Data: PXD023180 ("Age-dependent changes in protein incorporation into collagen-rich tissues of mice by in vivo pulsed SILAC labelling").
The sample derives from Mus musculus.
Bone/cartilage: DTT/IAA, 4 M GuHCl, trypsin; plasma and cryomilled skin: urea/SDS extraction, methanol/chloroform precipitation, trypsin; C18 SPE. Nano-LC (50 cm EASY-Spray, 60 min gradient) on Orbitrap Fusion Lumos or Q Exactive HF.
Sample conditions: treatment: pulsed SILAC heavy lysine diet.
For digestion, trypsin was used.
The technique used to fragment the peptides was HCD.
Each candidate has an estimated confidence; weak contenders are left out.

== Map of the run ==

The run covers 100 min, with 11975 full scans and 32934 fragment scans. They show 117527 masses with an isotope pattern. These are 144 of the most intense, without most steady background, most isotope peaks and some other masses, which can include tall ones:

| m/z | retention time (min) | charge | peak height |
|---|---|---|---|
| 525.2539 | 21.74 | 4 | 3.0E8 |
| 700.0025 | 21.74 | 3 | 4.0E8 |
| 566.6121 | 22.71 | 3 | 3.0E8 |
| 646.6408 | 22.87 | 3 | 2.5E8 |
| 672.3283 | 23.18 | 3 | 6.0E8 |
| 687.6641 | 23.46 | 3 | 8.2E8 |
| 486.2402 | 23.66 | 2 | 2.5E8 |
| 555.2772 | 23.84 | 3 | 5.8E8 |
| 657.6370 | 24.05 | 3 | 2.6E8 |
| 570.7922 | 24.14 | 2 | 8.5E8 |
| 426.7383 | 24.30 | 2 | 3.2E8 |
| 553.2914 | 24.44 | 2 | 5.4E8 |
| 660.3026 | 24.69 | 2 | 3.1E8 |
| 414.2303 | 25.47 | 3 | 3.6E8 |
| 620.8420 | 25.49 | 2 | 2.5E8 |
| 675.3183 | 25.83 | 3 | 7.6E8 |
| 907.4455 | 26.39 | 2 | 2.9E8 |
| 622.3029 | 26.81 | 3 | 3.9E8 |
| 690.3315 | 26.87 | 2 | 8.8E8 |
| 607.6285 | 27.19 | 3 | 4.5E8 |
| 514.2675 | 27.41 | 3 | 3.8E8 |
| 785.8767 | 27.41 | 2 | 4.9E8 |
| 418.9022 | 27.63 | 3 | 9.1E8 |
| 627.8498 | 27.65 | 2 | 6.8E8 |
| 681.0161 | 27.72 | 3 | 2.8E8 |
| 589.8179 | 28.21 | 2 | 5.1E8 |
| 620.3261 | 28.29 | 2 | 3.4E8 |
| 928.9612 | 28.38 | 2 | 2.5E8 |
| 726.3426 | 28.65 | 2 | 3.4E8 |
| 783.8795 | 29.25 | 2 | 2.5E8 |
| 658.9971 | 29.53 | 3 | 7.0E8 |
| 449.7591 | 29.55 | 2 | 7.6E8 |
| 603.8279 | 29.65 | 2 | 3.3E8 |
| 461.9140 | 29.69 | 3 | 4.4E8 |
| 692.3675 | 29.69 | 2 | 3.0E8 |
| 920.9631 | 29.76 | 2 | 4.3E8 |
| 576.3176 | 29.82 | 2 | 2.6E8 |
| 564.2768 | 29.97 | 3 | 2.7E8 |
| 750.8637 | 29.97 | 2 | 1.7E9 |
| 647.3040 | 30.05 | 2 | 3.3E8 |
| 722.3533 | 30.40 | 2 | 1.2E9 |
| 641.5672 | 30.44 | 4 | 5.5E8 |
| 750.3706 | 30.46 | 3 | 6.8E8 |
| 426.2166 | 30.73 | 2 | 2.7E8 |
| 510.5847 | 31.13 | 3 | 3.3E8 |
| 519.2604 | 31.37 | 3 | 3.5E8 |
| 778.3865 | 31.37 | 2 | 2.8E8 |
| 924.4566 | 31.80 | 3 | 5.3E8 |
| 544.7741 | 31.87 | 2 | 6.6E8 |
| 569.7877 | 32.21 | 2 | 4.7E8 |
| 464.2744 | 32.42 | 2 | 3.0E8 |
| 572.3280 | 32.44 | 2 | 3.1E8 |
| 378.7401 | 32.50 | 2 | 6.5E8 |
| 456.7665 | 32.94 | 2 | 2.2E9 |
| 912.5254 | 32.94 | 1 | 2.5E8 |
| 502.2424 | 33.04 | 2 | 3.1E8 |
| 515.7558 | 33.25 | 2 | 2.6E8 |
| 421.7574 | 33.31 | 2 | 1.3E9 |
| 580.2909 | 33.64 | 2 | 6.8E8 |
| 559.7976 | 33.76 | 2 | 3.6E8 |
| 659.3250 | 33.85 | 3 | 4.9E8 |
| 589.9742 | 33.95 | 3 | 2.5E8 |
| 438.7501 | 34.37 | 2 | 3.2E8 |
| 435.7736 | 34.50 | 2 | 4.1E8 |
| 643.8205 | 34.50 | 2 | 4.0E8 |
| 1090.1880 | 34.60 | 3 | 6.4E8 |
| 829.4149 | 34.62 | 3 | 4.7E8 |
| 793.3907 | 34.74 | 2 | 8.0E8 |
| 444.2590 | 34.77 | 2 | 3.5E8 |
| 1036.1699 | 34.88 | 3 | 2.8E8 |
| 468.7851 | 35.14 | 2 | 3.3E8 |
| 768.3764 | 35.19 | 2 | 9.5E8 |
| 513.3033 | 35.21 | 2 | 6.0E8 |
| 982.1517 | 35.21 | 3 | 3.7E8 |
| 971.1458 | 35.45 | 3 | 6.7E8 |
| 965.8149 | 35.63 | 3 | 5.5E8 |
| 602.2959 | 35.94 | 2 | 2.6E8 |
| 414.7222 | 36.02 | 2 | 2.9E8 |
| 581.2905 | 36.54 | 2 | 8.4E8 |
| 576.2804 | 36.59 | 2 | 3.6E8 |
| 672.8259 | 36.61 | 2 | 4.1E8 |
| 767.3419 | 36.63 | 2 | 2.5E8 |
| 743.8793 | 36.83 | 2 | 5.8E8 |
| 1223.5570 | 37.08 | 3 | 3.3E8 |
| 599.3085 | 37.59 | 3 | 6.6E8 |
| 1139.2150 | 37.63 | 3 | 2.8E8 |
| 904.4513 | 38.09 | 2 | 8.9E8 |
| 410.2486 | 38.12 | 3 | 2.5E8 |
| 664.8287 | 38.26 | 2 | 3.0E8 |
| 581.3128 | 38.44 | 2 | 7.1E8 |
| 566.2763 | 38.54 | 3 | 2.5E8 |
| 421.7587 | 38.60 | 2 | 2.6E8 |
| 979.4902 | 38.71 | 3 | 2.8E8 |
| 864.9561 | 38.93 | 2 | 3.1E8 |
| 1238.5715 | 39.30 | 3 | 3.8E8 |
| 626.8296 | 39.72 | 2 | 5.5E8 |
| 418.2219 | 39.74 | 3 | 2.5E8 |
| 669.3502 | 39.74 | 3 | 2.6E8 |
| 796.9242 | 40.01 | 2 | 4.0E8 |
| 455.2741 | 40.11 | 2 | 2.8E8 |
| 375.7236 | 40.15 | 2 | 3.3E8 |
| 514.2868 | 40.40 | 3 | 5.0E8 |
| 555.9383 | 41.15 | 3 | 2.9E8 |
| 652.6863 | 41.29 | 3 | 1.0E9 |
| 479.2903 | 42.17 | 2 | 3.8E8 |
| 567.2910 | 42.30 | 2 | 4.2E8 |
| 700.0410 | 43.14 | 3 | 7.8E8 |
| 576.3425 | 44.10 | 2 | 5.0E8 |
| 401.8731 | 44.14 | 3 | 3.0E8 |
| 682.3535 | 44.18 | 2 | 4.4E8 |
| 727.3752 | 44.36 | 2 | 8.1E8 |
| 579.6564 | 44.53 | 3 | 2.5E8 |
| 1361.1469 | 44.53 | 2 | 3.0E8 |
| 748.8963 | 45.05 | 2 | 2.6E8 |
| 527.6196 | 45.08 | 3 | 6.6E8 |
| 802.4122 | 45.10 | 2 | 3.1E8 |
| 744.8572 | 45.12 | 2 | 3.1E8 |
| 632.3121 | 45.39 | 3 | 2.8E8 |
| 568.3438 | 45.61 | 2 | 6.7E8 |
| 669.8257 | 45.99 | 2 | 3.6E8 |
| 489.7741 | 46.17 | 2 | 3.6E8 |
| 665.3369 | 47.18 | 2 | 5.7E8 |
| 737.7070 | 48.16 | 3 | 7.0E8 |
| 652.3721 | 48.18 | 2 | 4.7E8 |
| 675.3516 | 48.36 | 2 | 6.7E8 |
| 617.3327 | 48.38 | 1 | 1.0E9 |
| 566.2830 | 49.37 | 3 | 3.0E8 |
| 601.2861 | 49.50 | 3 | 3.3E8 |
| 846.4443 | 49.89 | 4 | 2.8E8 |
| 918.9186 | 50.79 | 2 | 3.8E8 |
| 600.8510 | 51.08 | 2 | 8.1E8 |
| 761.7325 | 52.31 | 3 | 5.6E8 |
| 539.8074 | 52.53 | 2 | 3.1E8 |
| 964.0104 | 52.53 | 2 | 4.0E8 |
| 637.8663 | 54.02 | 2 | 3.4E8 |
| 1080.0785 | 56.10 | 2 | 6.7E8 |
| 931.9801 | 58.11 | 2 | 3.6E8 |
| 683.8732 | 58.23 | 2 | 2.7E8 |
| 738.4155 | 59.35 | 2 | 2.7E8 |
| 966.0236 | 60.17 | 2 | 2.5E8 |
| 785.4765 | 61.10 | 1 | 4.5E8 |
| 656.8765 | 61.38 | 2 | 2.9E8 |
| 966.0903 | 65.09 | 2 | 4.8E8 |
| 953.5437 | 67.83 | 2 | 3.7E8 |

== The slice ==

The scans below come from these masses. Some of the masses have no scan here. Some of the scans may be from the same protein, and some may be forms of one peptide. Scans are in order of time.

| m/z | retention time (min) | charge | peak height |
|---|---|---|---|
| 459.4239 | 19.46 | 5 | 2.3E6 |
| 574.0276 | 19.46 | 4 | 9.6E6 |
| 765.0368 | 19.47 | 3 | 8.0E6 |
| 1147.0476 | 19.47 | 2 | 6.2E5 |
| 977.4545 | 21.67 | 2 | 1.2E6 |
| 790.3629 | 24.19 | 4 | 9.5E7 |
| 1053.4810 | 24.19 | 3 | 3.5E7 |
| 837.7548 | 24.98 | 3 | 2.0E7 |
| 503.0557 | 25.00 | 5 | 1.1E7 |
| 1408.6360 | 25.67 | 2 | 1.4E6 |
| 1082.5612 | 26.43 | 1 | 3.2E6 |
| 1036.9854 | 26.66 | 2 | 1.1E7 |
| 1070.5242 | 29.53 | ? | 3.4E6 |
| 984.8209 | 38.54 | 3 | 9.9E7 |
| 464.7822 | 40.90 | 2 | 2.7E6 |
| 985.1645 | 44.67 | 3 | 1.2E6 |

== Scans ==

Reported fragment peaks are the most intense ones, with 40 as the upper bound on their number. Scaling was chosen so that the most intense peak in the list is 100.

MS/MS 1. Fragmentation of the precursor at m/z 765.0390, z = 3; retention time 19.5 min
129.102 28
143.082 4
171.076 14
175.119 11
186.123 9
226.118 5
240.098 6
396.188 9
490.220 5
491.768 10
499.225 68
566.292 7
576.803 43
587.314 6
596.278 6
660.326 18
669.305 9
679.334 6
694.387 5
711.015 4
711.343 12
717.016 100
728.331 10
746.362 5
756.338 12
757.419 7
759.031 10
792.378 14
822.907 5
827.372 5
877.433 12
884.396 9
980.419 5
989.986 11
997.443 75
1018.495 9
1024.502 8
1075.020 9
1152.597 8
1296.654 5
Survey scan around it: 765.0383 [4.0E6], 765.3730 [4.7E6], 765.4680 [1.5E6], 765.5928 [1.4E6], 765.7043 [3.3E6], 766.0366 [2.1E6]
Suggested sequence: GSP(ox)GPQGIKGESGKP(ox)GASGHNGER
Estimated confidence: 90%
Explained peaks:
129.102 28 none
143.082 4 int P(ox)G-CO
171.076 14 int P(ox)G
175.119 11 y1
186.123 9 int KG
226.118 5 int PQ
240.098 6 b3-H2O
396.188 9 int P(ox)GPQ
490.220 5 y10-H2O++
491.768 10 none
499.225 68 y10++
566.292 7 int P(ox)GPQGI
576.803 43 none
587.314 6 none
596.278 6 none
660.326 18 none
669.305 9 y6
679.334 6 y21+++
694.387 5 none
711.015 4 none
711.343 12 none
717.016 100 y22+++
728.331 10 y15++
746.362 5 none
756.338 12 y7
757.419 7 none
759.031 10 precursor-H2O+++
792.378 14 y16++
822.907 5 none
827.372 5 y8
877.433 12 y18++
884.396 9 y9
980.419 5 y10-NH3
989.986 11 y20++
997.443 75 y10
1018.495 9 y21++
1024.502 8 b11
1075.020 9 y22++
1152.597 8 none
1296.654 5 b14

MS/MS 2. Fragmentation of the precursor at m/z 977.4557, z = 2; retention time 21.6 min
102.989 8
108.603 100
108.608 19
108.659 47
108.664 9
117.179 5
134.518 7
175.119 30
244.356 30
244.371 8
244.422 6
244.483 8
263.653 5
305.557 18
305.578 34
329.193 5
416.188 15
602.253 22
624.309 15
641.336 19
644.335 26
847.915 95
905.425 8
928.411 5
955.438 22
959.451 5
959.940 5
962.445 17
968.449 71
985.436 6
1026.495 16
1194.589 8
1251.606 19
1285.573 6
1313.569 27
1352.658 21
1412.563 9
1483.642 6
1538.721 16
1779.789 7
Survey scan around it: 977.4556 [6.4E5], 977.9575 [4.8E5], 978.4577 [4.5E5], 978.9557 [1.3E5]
Suggested sequence: SGDRGETGPAGP(ox)SGAP(ox)GPAGAR
Estimated confidence: 70%
Explained peaks:
102.989 8 none
108.603 100 none
108.608 19 none
108.659 47 none
108.664 9 none
117.179 5 none
134.518 7 none
175.119 30 y1
244.356 30 none
244.371 8 none
244.422 6 none
244.483 8 none
263.653 5 none
305.557 18 none
305.578 34 none
329.193 5 none
416.188 15 b4
602.253 22 b6
624.309 15 y7-NH3
641.336 19 y7
644.335 26 none
847.915 95 y19++
905.425 8 y20++
928.411 5 b10
955.438 22 none
959.451 5 none
959.940 5 none
962.445 17 none
968.449 71 precursor-H2O++
985.436 6 b11
1026.495 16 y12
1194.589 8 y14
1251.606 19 y15
1285.573 6 a15
1313.569 27 b15
1352.658 21 y16
1412.563 9 none
1483.642 6 b17
1538.721 16 y18
1779.789 7 b21

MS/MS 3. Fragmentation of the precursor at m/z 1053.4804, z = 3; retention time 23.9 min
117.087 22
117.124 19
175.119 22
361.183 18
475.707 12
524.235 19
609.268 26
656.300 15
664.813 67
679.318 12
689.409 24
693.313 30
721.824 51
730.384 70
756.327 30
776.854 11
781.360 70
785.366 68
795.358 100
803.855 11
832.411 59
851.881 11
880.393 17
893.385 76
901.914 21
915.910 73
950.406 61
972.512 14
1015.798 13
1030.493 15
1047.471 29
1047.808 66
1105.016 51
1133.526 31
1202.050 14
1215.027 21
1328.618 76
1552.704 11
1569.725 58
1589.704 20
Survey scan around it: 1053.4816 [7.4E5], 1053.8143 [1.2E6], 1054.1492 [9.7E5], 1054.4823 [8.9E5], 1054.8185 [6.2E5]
Suggested sequence: GGP(ox)GERGEHGPP(ox)GPAGFP(ox)GAP(ox)GQNGEP(ox)GAKGER
Estimated confidence: 35%
Explained peaks:
117.087 22 none
117.124 19 none
175.119 22 y1
361.183 18 y3
475.707 12 b10++
524.235 19 b11++
609.268 26 b13++
656.300 15 y13-NH3++
664.813 67 y13++
679.318 12 none
689.409 24 none
693.313 30 b15++
721.824 51 b16++
730.384 70 y7
756.327 30 b8
776.854 11 y16-NH3++
781.360 70 none
785.366 68 y16++
795.358 100 b17++
803.855 11 none
832.411 59 none
851.881 11 b18++
880.393 17 b19++
893.385 76 b9
901.914 21 none
915.910 73 b20++
950.406 61 b10
972.512 14 none
1015.798 13 none
1030.493 15 y10
1047.471 29 none
1047.808 66 precursor-NH3+++
1105.016 51 y23++
1133.526 31 y24++
1202.050 14 y25++
1215.027 21 b26++
1328.618 76 y13
1552.704 11 y16-NH3
1569.725 58 y16
1589.704 20 b17

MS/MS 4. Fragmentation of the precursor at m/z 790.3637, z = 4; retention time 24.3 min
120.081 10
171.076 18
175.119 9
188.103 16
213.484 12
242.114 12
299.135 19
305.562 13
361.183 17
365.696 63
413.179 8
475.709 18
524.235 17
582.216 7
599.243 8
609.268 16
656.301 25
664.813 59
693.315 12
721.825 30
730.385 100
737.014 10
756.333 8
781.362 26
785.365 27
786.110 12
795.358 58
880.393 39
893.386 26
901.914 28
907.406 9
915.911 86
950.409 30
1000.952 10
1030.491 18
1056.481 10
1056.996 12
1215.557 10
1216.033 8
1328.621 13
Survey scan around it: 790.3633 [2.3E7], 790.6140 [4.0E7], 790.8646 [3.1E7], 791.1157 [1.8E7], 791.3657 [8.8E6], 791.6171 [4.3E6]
Suggested sequence: GGP(ox)GERGEHGPP(ox)GPAGFP(ox)GAP(ox)GQNGEP(ox)GAKGER
Estimated confidence: 65%
Explained peaks:
120.081 10 immonium F
171.076 18 int GP(ox)
175.119 9 y1
188.103 16 none
213.484 12 none
242.114 12 int P(ox)GA
299.135 19 int P(ox)GQ
305.562 13 none
361.183 17 y3
365.696 63 y7++
413.179 8 int P(ox)GQN
475.709 18 b10++
524.235 17 b11++
582.216 7 none
599.243 8 int P(ox)GQNGE
609.268 16 b13++
656.301 25 y13-NH3++
664.813 59 y13++
693.315 12 b15++
721.825 30 b16++
730.385 100 y7
737.014 10 y23+++
756.333 8 b8
781.362 26 none
785.365 27 y16++
786.110 12 precursor-NH3++++
795.358 58 b17++
880.393 39 b19++
893.386 26 b9
901.914 28 none
907.406 9 b20-NH3++
915.911 86 b20++
950.409 30 b10
1000.952 10 b22++
1030.491 18 y10
1056.481 10 none
1056.996 12 none
1215.557 10 none
1216.033 8 none
1328.621 13 y13

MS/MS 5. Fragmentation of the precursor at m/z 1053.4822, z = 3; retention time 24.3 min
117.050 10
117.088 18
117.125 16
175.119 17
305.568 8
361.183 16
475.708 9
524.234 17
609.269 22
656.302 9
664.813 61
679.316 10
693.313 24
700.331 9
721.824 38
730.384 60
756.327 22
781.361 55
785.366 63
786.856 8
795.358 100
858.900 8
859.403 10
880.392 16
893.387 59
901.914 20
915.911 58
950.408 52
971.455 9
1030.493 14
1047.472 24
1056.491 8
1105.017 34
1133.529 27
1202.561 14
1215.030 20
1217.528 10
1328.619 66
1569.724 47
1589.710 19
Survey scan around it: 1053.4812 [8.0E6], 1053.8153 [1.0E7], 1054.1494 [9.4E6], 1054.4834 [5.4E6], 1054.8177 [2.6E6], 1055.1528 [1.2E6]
Suggested sequence: GGP(ox)GERGEHGPP(ox)GPAGFP(ox)GAP(ox)GQNGEP(ox)GAKGER
Estimated confidence: 35%
Explained peaks:
117.050 10 none
117.088 18 none
117.125 16 none
175.119 17 y1
305.568 8 none
361.183 16 y3
475.708 9 b10++
524.234 17 b11++
609.269 22 b13++
656.302 9 y13-NH3++
664.813 61 y13++
679.316 10 none
693.313 24 b15++
700.331 9 y14++
721.824 38 b16++
730.384 60 y7
756.327 22 b8
781.361 55 none
785.366 63 y16++
786.856 8 none
795.358 100 b17++
858.900 8 y17++
859.403 10 y17++ 13C
880.392 16 b19++
893.387 59 b9
901.914 20 none
915.911 58 b20++
950.408 52 b10
971.455 9 y20++
1030.493 14 y10
1047.472 24 none
1056.491 8 y22++
1105.017 34 y23++
1133.529 27 y24++
1202.561 14 none
1215.030 20 b26++
1217.528 10 b13
1328.619 66 y13
1569.724 47 y16
1589.710 19 b17

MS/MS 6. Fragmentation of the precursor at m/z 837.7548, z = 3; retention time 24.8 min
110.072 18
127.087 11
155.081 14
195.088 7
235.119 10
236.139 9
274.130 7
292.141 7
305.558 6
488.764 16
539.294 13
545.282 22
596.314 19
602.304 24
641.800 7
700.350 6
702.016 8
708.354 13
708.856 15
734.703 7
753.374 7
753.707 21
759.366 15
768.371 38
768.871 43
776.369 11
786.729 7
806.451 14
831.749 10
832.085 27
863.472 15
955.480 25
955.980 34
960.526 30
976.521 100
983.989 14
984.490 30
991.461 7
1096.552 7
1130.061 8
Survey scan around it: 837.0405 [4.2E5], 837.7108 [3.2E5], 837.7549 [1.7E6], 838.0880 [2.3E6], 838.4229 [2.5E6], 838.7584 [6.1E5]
Suggested sequence: GPVGPHGPPGKDGTSGHP(ox)GPIGPP(ox)GPR
Estimated confidence: 35%
Explained peaks:
110.072 18 immonium H
127.087 11 a2
155.081 14 b2
195.088 7 int HG
235.119 10 int PH
236.139 9 b3-H2O
274.130 7 none
292.141 7 int GPH
305.558 6 none
488.764 16 y10++
539.294 13 y5
545.282 22 b6
596.314 19 y6
602.304 24 b7
641.800 7 none
700.350 6 none
702.016 8 none
708.354 13 y15++
708.856 15 y15++ 13C
734.703 7 none
753.374 7 y24+++
753.707 21 none
759.366 15 b17-H2O++
768.371 38 b17++
768.871 43 b17++ 13C
776.369 11 none
786.729 7 none
806.451 14 y8
831.749 10 precursor-H2O+++
832.085 27 precursor-NH3+++
863.472 15 y9
955.480 25 y20++
955.980 34 y20++ 13C
960.526 30 none
976.521 100 y10
983.989 14 y21++
984.490 30 y21++ 13C
991.461 7 none
1096.552 7 b12
1130.061 8 none

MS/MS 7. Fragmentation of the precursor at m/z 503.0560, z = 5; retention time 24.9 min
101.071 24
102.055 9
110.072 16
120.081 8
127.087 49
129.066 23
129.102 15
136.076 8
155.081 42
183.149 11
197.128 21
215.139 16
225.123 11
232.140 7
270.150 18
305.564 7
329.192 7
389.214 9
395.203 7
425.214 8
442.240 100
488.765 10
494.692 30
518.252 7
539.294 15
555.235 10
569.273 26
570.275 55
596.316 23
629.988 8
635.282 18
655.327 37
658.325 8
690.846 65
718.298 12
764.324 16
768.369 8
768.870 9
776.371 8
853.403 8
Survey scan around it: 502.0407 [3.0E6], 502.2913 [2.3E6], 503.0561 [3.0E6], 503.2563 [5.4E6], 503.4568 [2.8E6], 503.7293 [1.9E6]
Suggested sequence: GPVGPHGPPGKDGTSGHP(ox)GPIGPP(ox)GPR
Estimated confidence: 35%
Explained peaks:
101.071 24 none
102.055 9 none
110.072 16 immonium H
120.081 8 none
127.087 49 a2
129.066 23 none
129.102 15 none
136.076 8 none
155.081 42 b2
183.149 11 none
197.128 21 int PV
215.139 16 none
225.123 11 none
232.140 7 none
270.150 18 y5++
305.564 7 none
329.192 7 y3
389.214 9 none
395.203 7 none
425.214 8 y4-NH3
442.240 100 y4
488.765 10 y10++
494.692 30 none
518.252 7 none
539.294 15 y5
555.235 10 none
569.273 26 b19+++
570.275 55 none
596.316 23 y6
629.988 8 none
635.282 18 none
655.327 37 none
658.325 8 b22+++
690.846 65 none
718.298 12 none
764.324 16 none
768.369 8 b17++
768.870 9 b17++ 13C
776.371 8 none
853.403 8 b19++

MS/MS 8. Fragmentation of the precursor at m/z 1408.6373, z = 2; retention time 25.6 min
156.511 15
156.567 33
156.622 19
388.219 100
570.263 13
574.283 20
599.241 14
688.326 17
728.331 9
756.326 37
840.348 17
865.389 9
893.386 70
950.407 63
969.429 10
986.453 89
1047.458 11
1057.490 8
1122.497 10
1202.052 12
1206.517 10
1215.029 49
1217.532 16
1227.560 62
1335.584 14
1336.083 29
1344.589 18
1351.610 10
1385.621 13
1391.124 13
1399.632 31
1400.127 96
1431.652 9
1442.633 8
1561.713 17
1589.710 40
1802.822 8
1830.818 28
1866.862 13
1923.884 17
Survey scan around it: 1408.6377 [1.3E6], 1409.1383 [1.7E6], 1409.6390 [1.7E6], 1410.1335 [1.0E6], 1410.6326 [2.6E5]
Suggested sequence: GGP(ox)GERGEHGPP(ox)GPAGFP(ox)GAP(ox)GQNGEP(ox)GAK
Estimated confidence: 70%
Explained peaks:
156.511 15 none
156.567 33 none
156.622 19 none
388.219 100 y4
570.263 13 b6
574.283 20 y6
599.241 14 int P(ox)GQNGE
688.326 17 y7
728.331 9 a8
756.326 37 b8
840.348 17 none
865.389 9 a9
893.386 70 b9
950.407 63 b10
969.429 10 y10-NH3
986.453 89 y10
1047.458 11 b11
1057.490 8 y11
1122.497 10 none
1202.052 12 y25++
1206.517 10 b26-NH3++
1215.029 49 b26++
1217.532 16 b13
1227.560 62 y13
1335.584 14 b29++
1336.083 29 b29++ 13C
1344.589 18 none
1351.610 10 y28++
1385.621 13 b15
1391.124 13 none
1399.632 31 precursor-H2O++
1400.127 96 precursor-NH3++
1431.652 9 y15
1442.633 8 b16
1561.713 17 a17
1589.710 40 b17
1802.822 8 a20
1830.818 28 b20
1866.862 13 y20
1923.884 17 y21

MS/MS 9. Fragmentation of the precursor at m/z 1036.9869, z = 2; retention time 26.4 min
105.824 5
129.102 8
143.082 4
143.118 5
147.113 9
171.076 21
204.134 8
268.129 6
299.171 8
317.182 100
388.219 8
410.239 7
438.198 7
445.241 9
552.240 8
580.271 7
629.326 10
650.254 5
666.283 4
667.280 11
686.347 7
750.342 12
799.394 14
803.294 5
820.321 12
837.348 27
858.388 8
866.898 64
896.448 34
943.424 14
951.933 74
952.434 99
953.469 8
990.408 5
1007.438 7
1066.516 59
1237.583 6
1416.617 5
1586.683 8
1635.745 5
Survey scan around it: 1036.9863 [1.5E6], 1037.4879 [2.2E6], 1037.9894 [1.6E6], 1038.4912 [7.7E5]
Suggested sequence: GLP(ox)GPP(ox)GNNGNP(ox)GPP(ox)GPSGAP(ox)GK
Estimated confidence: 70%
Explained peaks:
105.824 5 none
129.102 8 y1-H2O
143.082 4 int P(ox)G-CO
143.118 5 a2
147.113 9 y1
171.076 21 int P(ox)G
204.134 8 y2
268.129 6 int P(ox)GP
299.171 8 y3-H2O
317.182 100 y3
388.219 8 y4
410.239 7 none
438.198 7 int P(ox)GPP(ox)G
445.241 9 y5
552.240 8 int P(ox)GPP(ox)GN
580.271 7 none
629.326 10 y7
650.254 5 none
666.283 4 none
667.280 11 none
686.347 7 y8
750.342 12 none
799.394 14 y9
803.294 5 none
820.321 12 none
837.348 27 none
858.388 8 y19-NH3++
866.898 64 y19++
896.448 34 y10
943.424 14 y21-NH3++
951.933 74 y21++
952.434 99 y21++ 13C
953.469 8 y11
990.408 5 none
1007.438 7 none
1066.516 59 y12
1237.583 6 y14
1416.617 5 none
1586.683 8 none
1635.745 5 y18

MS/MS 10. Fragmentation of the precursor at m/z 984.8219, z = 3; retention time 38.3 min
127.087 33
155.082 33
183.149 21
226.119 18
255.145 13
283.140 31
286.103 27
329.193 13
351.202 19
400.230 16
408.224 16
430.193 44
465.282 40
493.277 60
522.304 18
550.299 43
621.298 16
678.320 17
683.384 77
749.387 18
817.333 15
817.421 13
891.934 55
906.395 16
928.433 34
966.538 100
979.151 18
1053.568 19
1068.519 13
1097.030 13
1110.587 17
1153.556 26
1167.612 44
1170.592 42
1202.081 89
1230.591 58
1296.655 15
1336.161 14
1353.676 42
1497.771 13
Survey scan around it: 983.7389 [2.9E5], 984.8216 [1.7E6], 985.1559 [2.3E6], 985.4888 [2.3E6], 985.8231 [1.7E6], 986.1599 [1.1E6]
Suggested sequence: GPAGPIGPP(ox)GP(ox)AGQP(ox)GDKGEGGSP(ox)GLP(ox)GIAGPR
Estimated confidence: 70%
Explained peaks:
127.087 33 a2
155.082 33 b2
183.149 21 none
226.119 18 b3
255.145 13 y2-NH3
283.140 31 b4
286.103 27 int P(ox)GD
329.193 13 y3
351.202 19 none
400.230 16 y4
408.224 16 none
430.193 44 int DKGE
465.282 40 a6
493.277 60 b6
522.304 18 a7
550.299 43 b7
621.298 16 none
678.320 17 none
683.384 77 y7
749.387 18 none
817.333 15 none
817.421 13 b10
891.934 55 none
906.395 16 none
928.433 34 none
966.538 100 y10
979.151 18 precursor-NH3+++
1053.568 19 y11
1068.519 13 y23++
1097.030 13 y24++
1110.587 17 y12
1153.556 26 y25++
1167.612 44 y13
1170.592 42 none
1202.081 89 y26++
1230.591 58 y27++
1296.655 15 y14
1336.161 14 none
1353.676 42 y15
1497.771 13 none

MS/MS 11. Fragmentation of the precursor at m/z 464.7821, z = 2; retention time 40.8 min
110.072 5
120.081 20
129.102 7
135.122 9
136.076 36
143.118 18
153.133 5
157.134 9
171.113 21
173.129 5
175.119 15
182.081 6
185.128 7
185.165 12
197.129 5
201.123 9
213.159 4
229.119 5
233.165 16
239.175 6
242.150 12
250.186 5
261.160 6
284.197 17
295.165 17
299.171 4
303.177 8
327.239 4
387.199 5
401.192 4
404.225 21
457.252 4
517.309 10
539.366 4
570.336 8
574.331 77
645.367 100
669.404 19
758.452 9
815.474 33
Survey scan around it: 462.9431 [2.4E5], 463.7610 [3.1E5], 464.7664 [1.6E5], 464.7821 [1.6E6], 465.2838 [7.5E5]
Suggested sequence: LGIAGLTGAR
Estimated confidence: 99%
Explained peaks:
110.072 5 none
120.081 20 none
129.102 7 none
135.122 9 none
136.076 36 none
143.118 18 a2
153.133 5 none
157.134 9 int IA-CO
171.113 21 b2
173.129 5 none
175.119 15 y1
182.081 6 none
185.128 7 int IA
185.165 12 none
197.129 5 none
201.123 9 none
213.159 4 none
229.119 5 none
233.165 16 none
239.175 6 none
242.150 12 int GIA
250.186 5 none
261.160 6 none
284.197 17 b3
295.165 17 none
299.171 4 int GIAG
303.177 8 y3
327.239 4 none
387.199 5 y4-NH3
401.192 4 none
404.225 21 y4
457.252 4 none
517.309 10 y5
539.366 4 none
570.336 8 none
574.331 77 y6
645.367 100 y7
669.404 19 none
758.452 9 y8
815.474 33 y9

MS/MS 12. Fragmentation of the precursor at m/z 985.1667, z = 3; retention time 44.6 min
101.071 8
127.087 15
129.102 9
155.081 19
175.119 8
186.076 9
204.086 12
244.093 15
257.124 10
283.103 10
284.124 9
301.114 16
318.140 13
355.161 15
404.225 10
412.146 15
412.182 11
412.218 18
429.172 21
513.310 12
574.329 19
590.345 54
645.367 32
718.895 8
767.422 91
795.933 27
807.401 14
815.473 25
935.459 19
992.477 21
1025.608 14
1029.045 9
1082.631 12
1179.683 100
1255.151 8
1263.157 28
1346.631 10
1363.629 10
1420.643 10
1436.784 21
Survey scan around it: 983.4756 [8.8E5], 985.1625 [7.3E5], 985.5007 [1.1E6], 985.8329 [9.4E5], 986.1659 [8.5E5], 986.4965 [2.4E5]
Suggested sequence: GDAGQPGEKGPP(ox)GAQGPP(ox)GSPGPLGIAGLTGAR
Estimated confidence: 30%
Explained peaks:
101.071 8 immonium Q
127.087 15 int PG-CO
129.102 9 none
155.081 19 int PG
175.119 8 y1
186.076 9 none
204.086 12 none
244.093 15 b3
257.124 10 int AGQ
283.103 10 b4-H2O
284.124 9 int PGE
301.114 16 b4
318.140 13 none
355.161 15 int PP(ox)GS
404.225 10 y4
412.146 15 b5-NH3
412.182 11 b9-NH3++
412.218 18 int PGEK
429.172 21 b5
513.310 12 y11++
574.329 19 y6
590.345 54 y13++
645.367 32 y7
718.895 8 y16++
767.422 91 y17++
795.933 27 y18++
807.401 14 none
815.473 25 y9
935.459 19 none
992.477 21 none
1025.608 14 y11
1029.045 9 y23++
1082.631 12 y12
1179.683 100 y13
1255.151 8 none
1263.157 28 y28++
1346.631 10 none
1363.629 10 b15
1420.643 10 b16
1436.784 21 y16

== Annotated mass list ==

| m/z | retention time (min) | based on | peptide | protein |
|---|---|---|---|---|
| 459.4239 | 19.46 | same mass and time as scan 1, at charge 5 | GSP(ox)GPQGIKGESGKP(ox)GASGHNGER | Col3a1 |
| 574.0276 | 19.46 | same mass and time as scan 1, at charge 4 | GSP(ox)GPQGIKGESGKP(ox)GASGHNGER | Col3a1 |
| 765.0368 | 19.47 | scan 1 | GSP(ox)GPQGIKGESGKP(ox)GASGHNGER | Col3a1 |
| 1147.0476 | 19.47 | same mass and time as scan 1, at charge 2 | GSP(ox)GPQGIKGESGKP(ox)GASGHNGER | Col3a1 |
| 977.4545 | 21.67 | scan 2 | SGDRGETGPAGP(ox)SGAP(ox)GPAGAR (uncertain) | Col3a1, if the peptide is right |
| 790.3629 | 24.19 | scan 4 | GGP(ox)GERGEHGPP(ox)GPAGFP(ox)GAP(ox)GQNGEP(ox)GAKGER (uncertain) | Col3a1, if the peptide is right |
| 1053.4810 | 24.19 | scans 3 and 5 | GGP(ox)GERGEHGPP(ox)GPAGFP(ox)GAP(ox)GQNGEP(ox)GAKGER (only a guess) | Col3a1, if the peptide is right |
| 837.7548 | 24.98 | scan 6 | GPVGPHGPPGKDGTSGHP(ox)GPIGPP(ox)GPR (only a guess) | Col3a1, if the peptide is right |
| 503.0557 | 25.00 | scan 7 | GPVGPHGPPGKDGTSGHP(ox)GPIGPP(ox)GPR (only a guess) | Col3a1, if the peptide is right |
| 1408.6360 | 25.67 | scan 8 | GGP(ox)GERGEHGPP(ox)GPAGFP(ox)GAP(ox)GQNGEP(ox)GAK (uncertain) | Col3a1, if the peptide is right |
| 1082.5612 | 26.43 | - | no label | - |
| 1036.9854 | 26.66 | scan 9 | GLP(ox)GPP(ox)GNNGNP(ox)GPP(ox)GPSGAP(ox)GK (uncertain) | Col3a1, if the peptide is right |
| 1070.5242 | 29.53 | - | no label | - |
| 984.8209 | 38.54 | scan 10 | GPAGPIGPP(ox)GP(ox)AGQP(ox)GDKGEGGSP(ox)GLP(ox)GIAGPR (uncertain) | Col3a1, if the peptide is right |
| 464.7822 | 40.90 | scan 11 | LGIAGLTGAR | Col3a1 |
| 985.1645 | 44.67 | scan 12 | GDAGQPGEKGPP(ox)GAQGPP(ox)GSPGPLGIAGLTGAR (only a guess) | Col3a1, if the peptide is right |

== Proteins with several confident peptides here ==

- Scans 1 and 11: 2 peptides of Collagen alpha-1(III) chain (Col3a1, P08121). These scans cover residues 946-955 and 968-991 of its 1464 residues. Scans 2, 3, 4, 5, 6, 7, 8, 9, 10 and 12 may belong here too.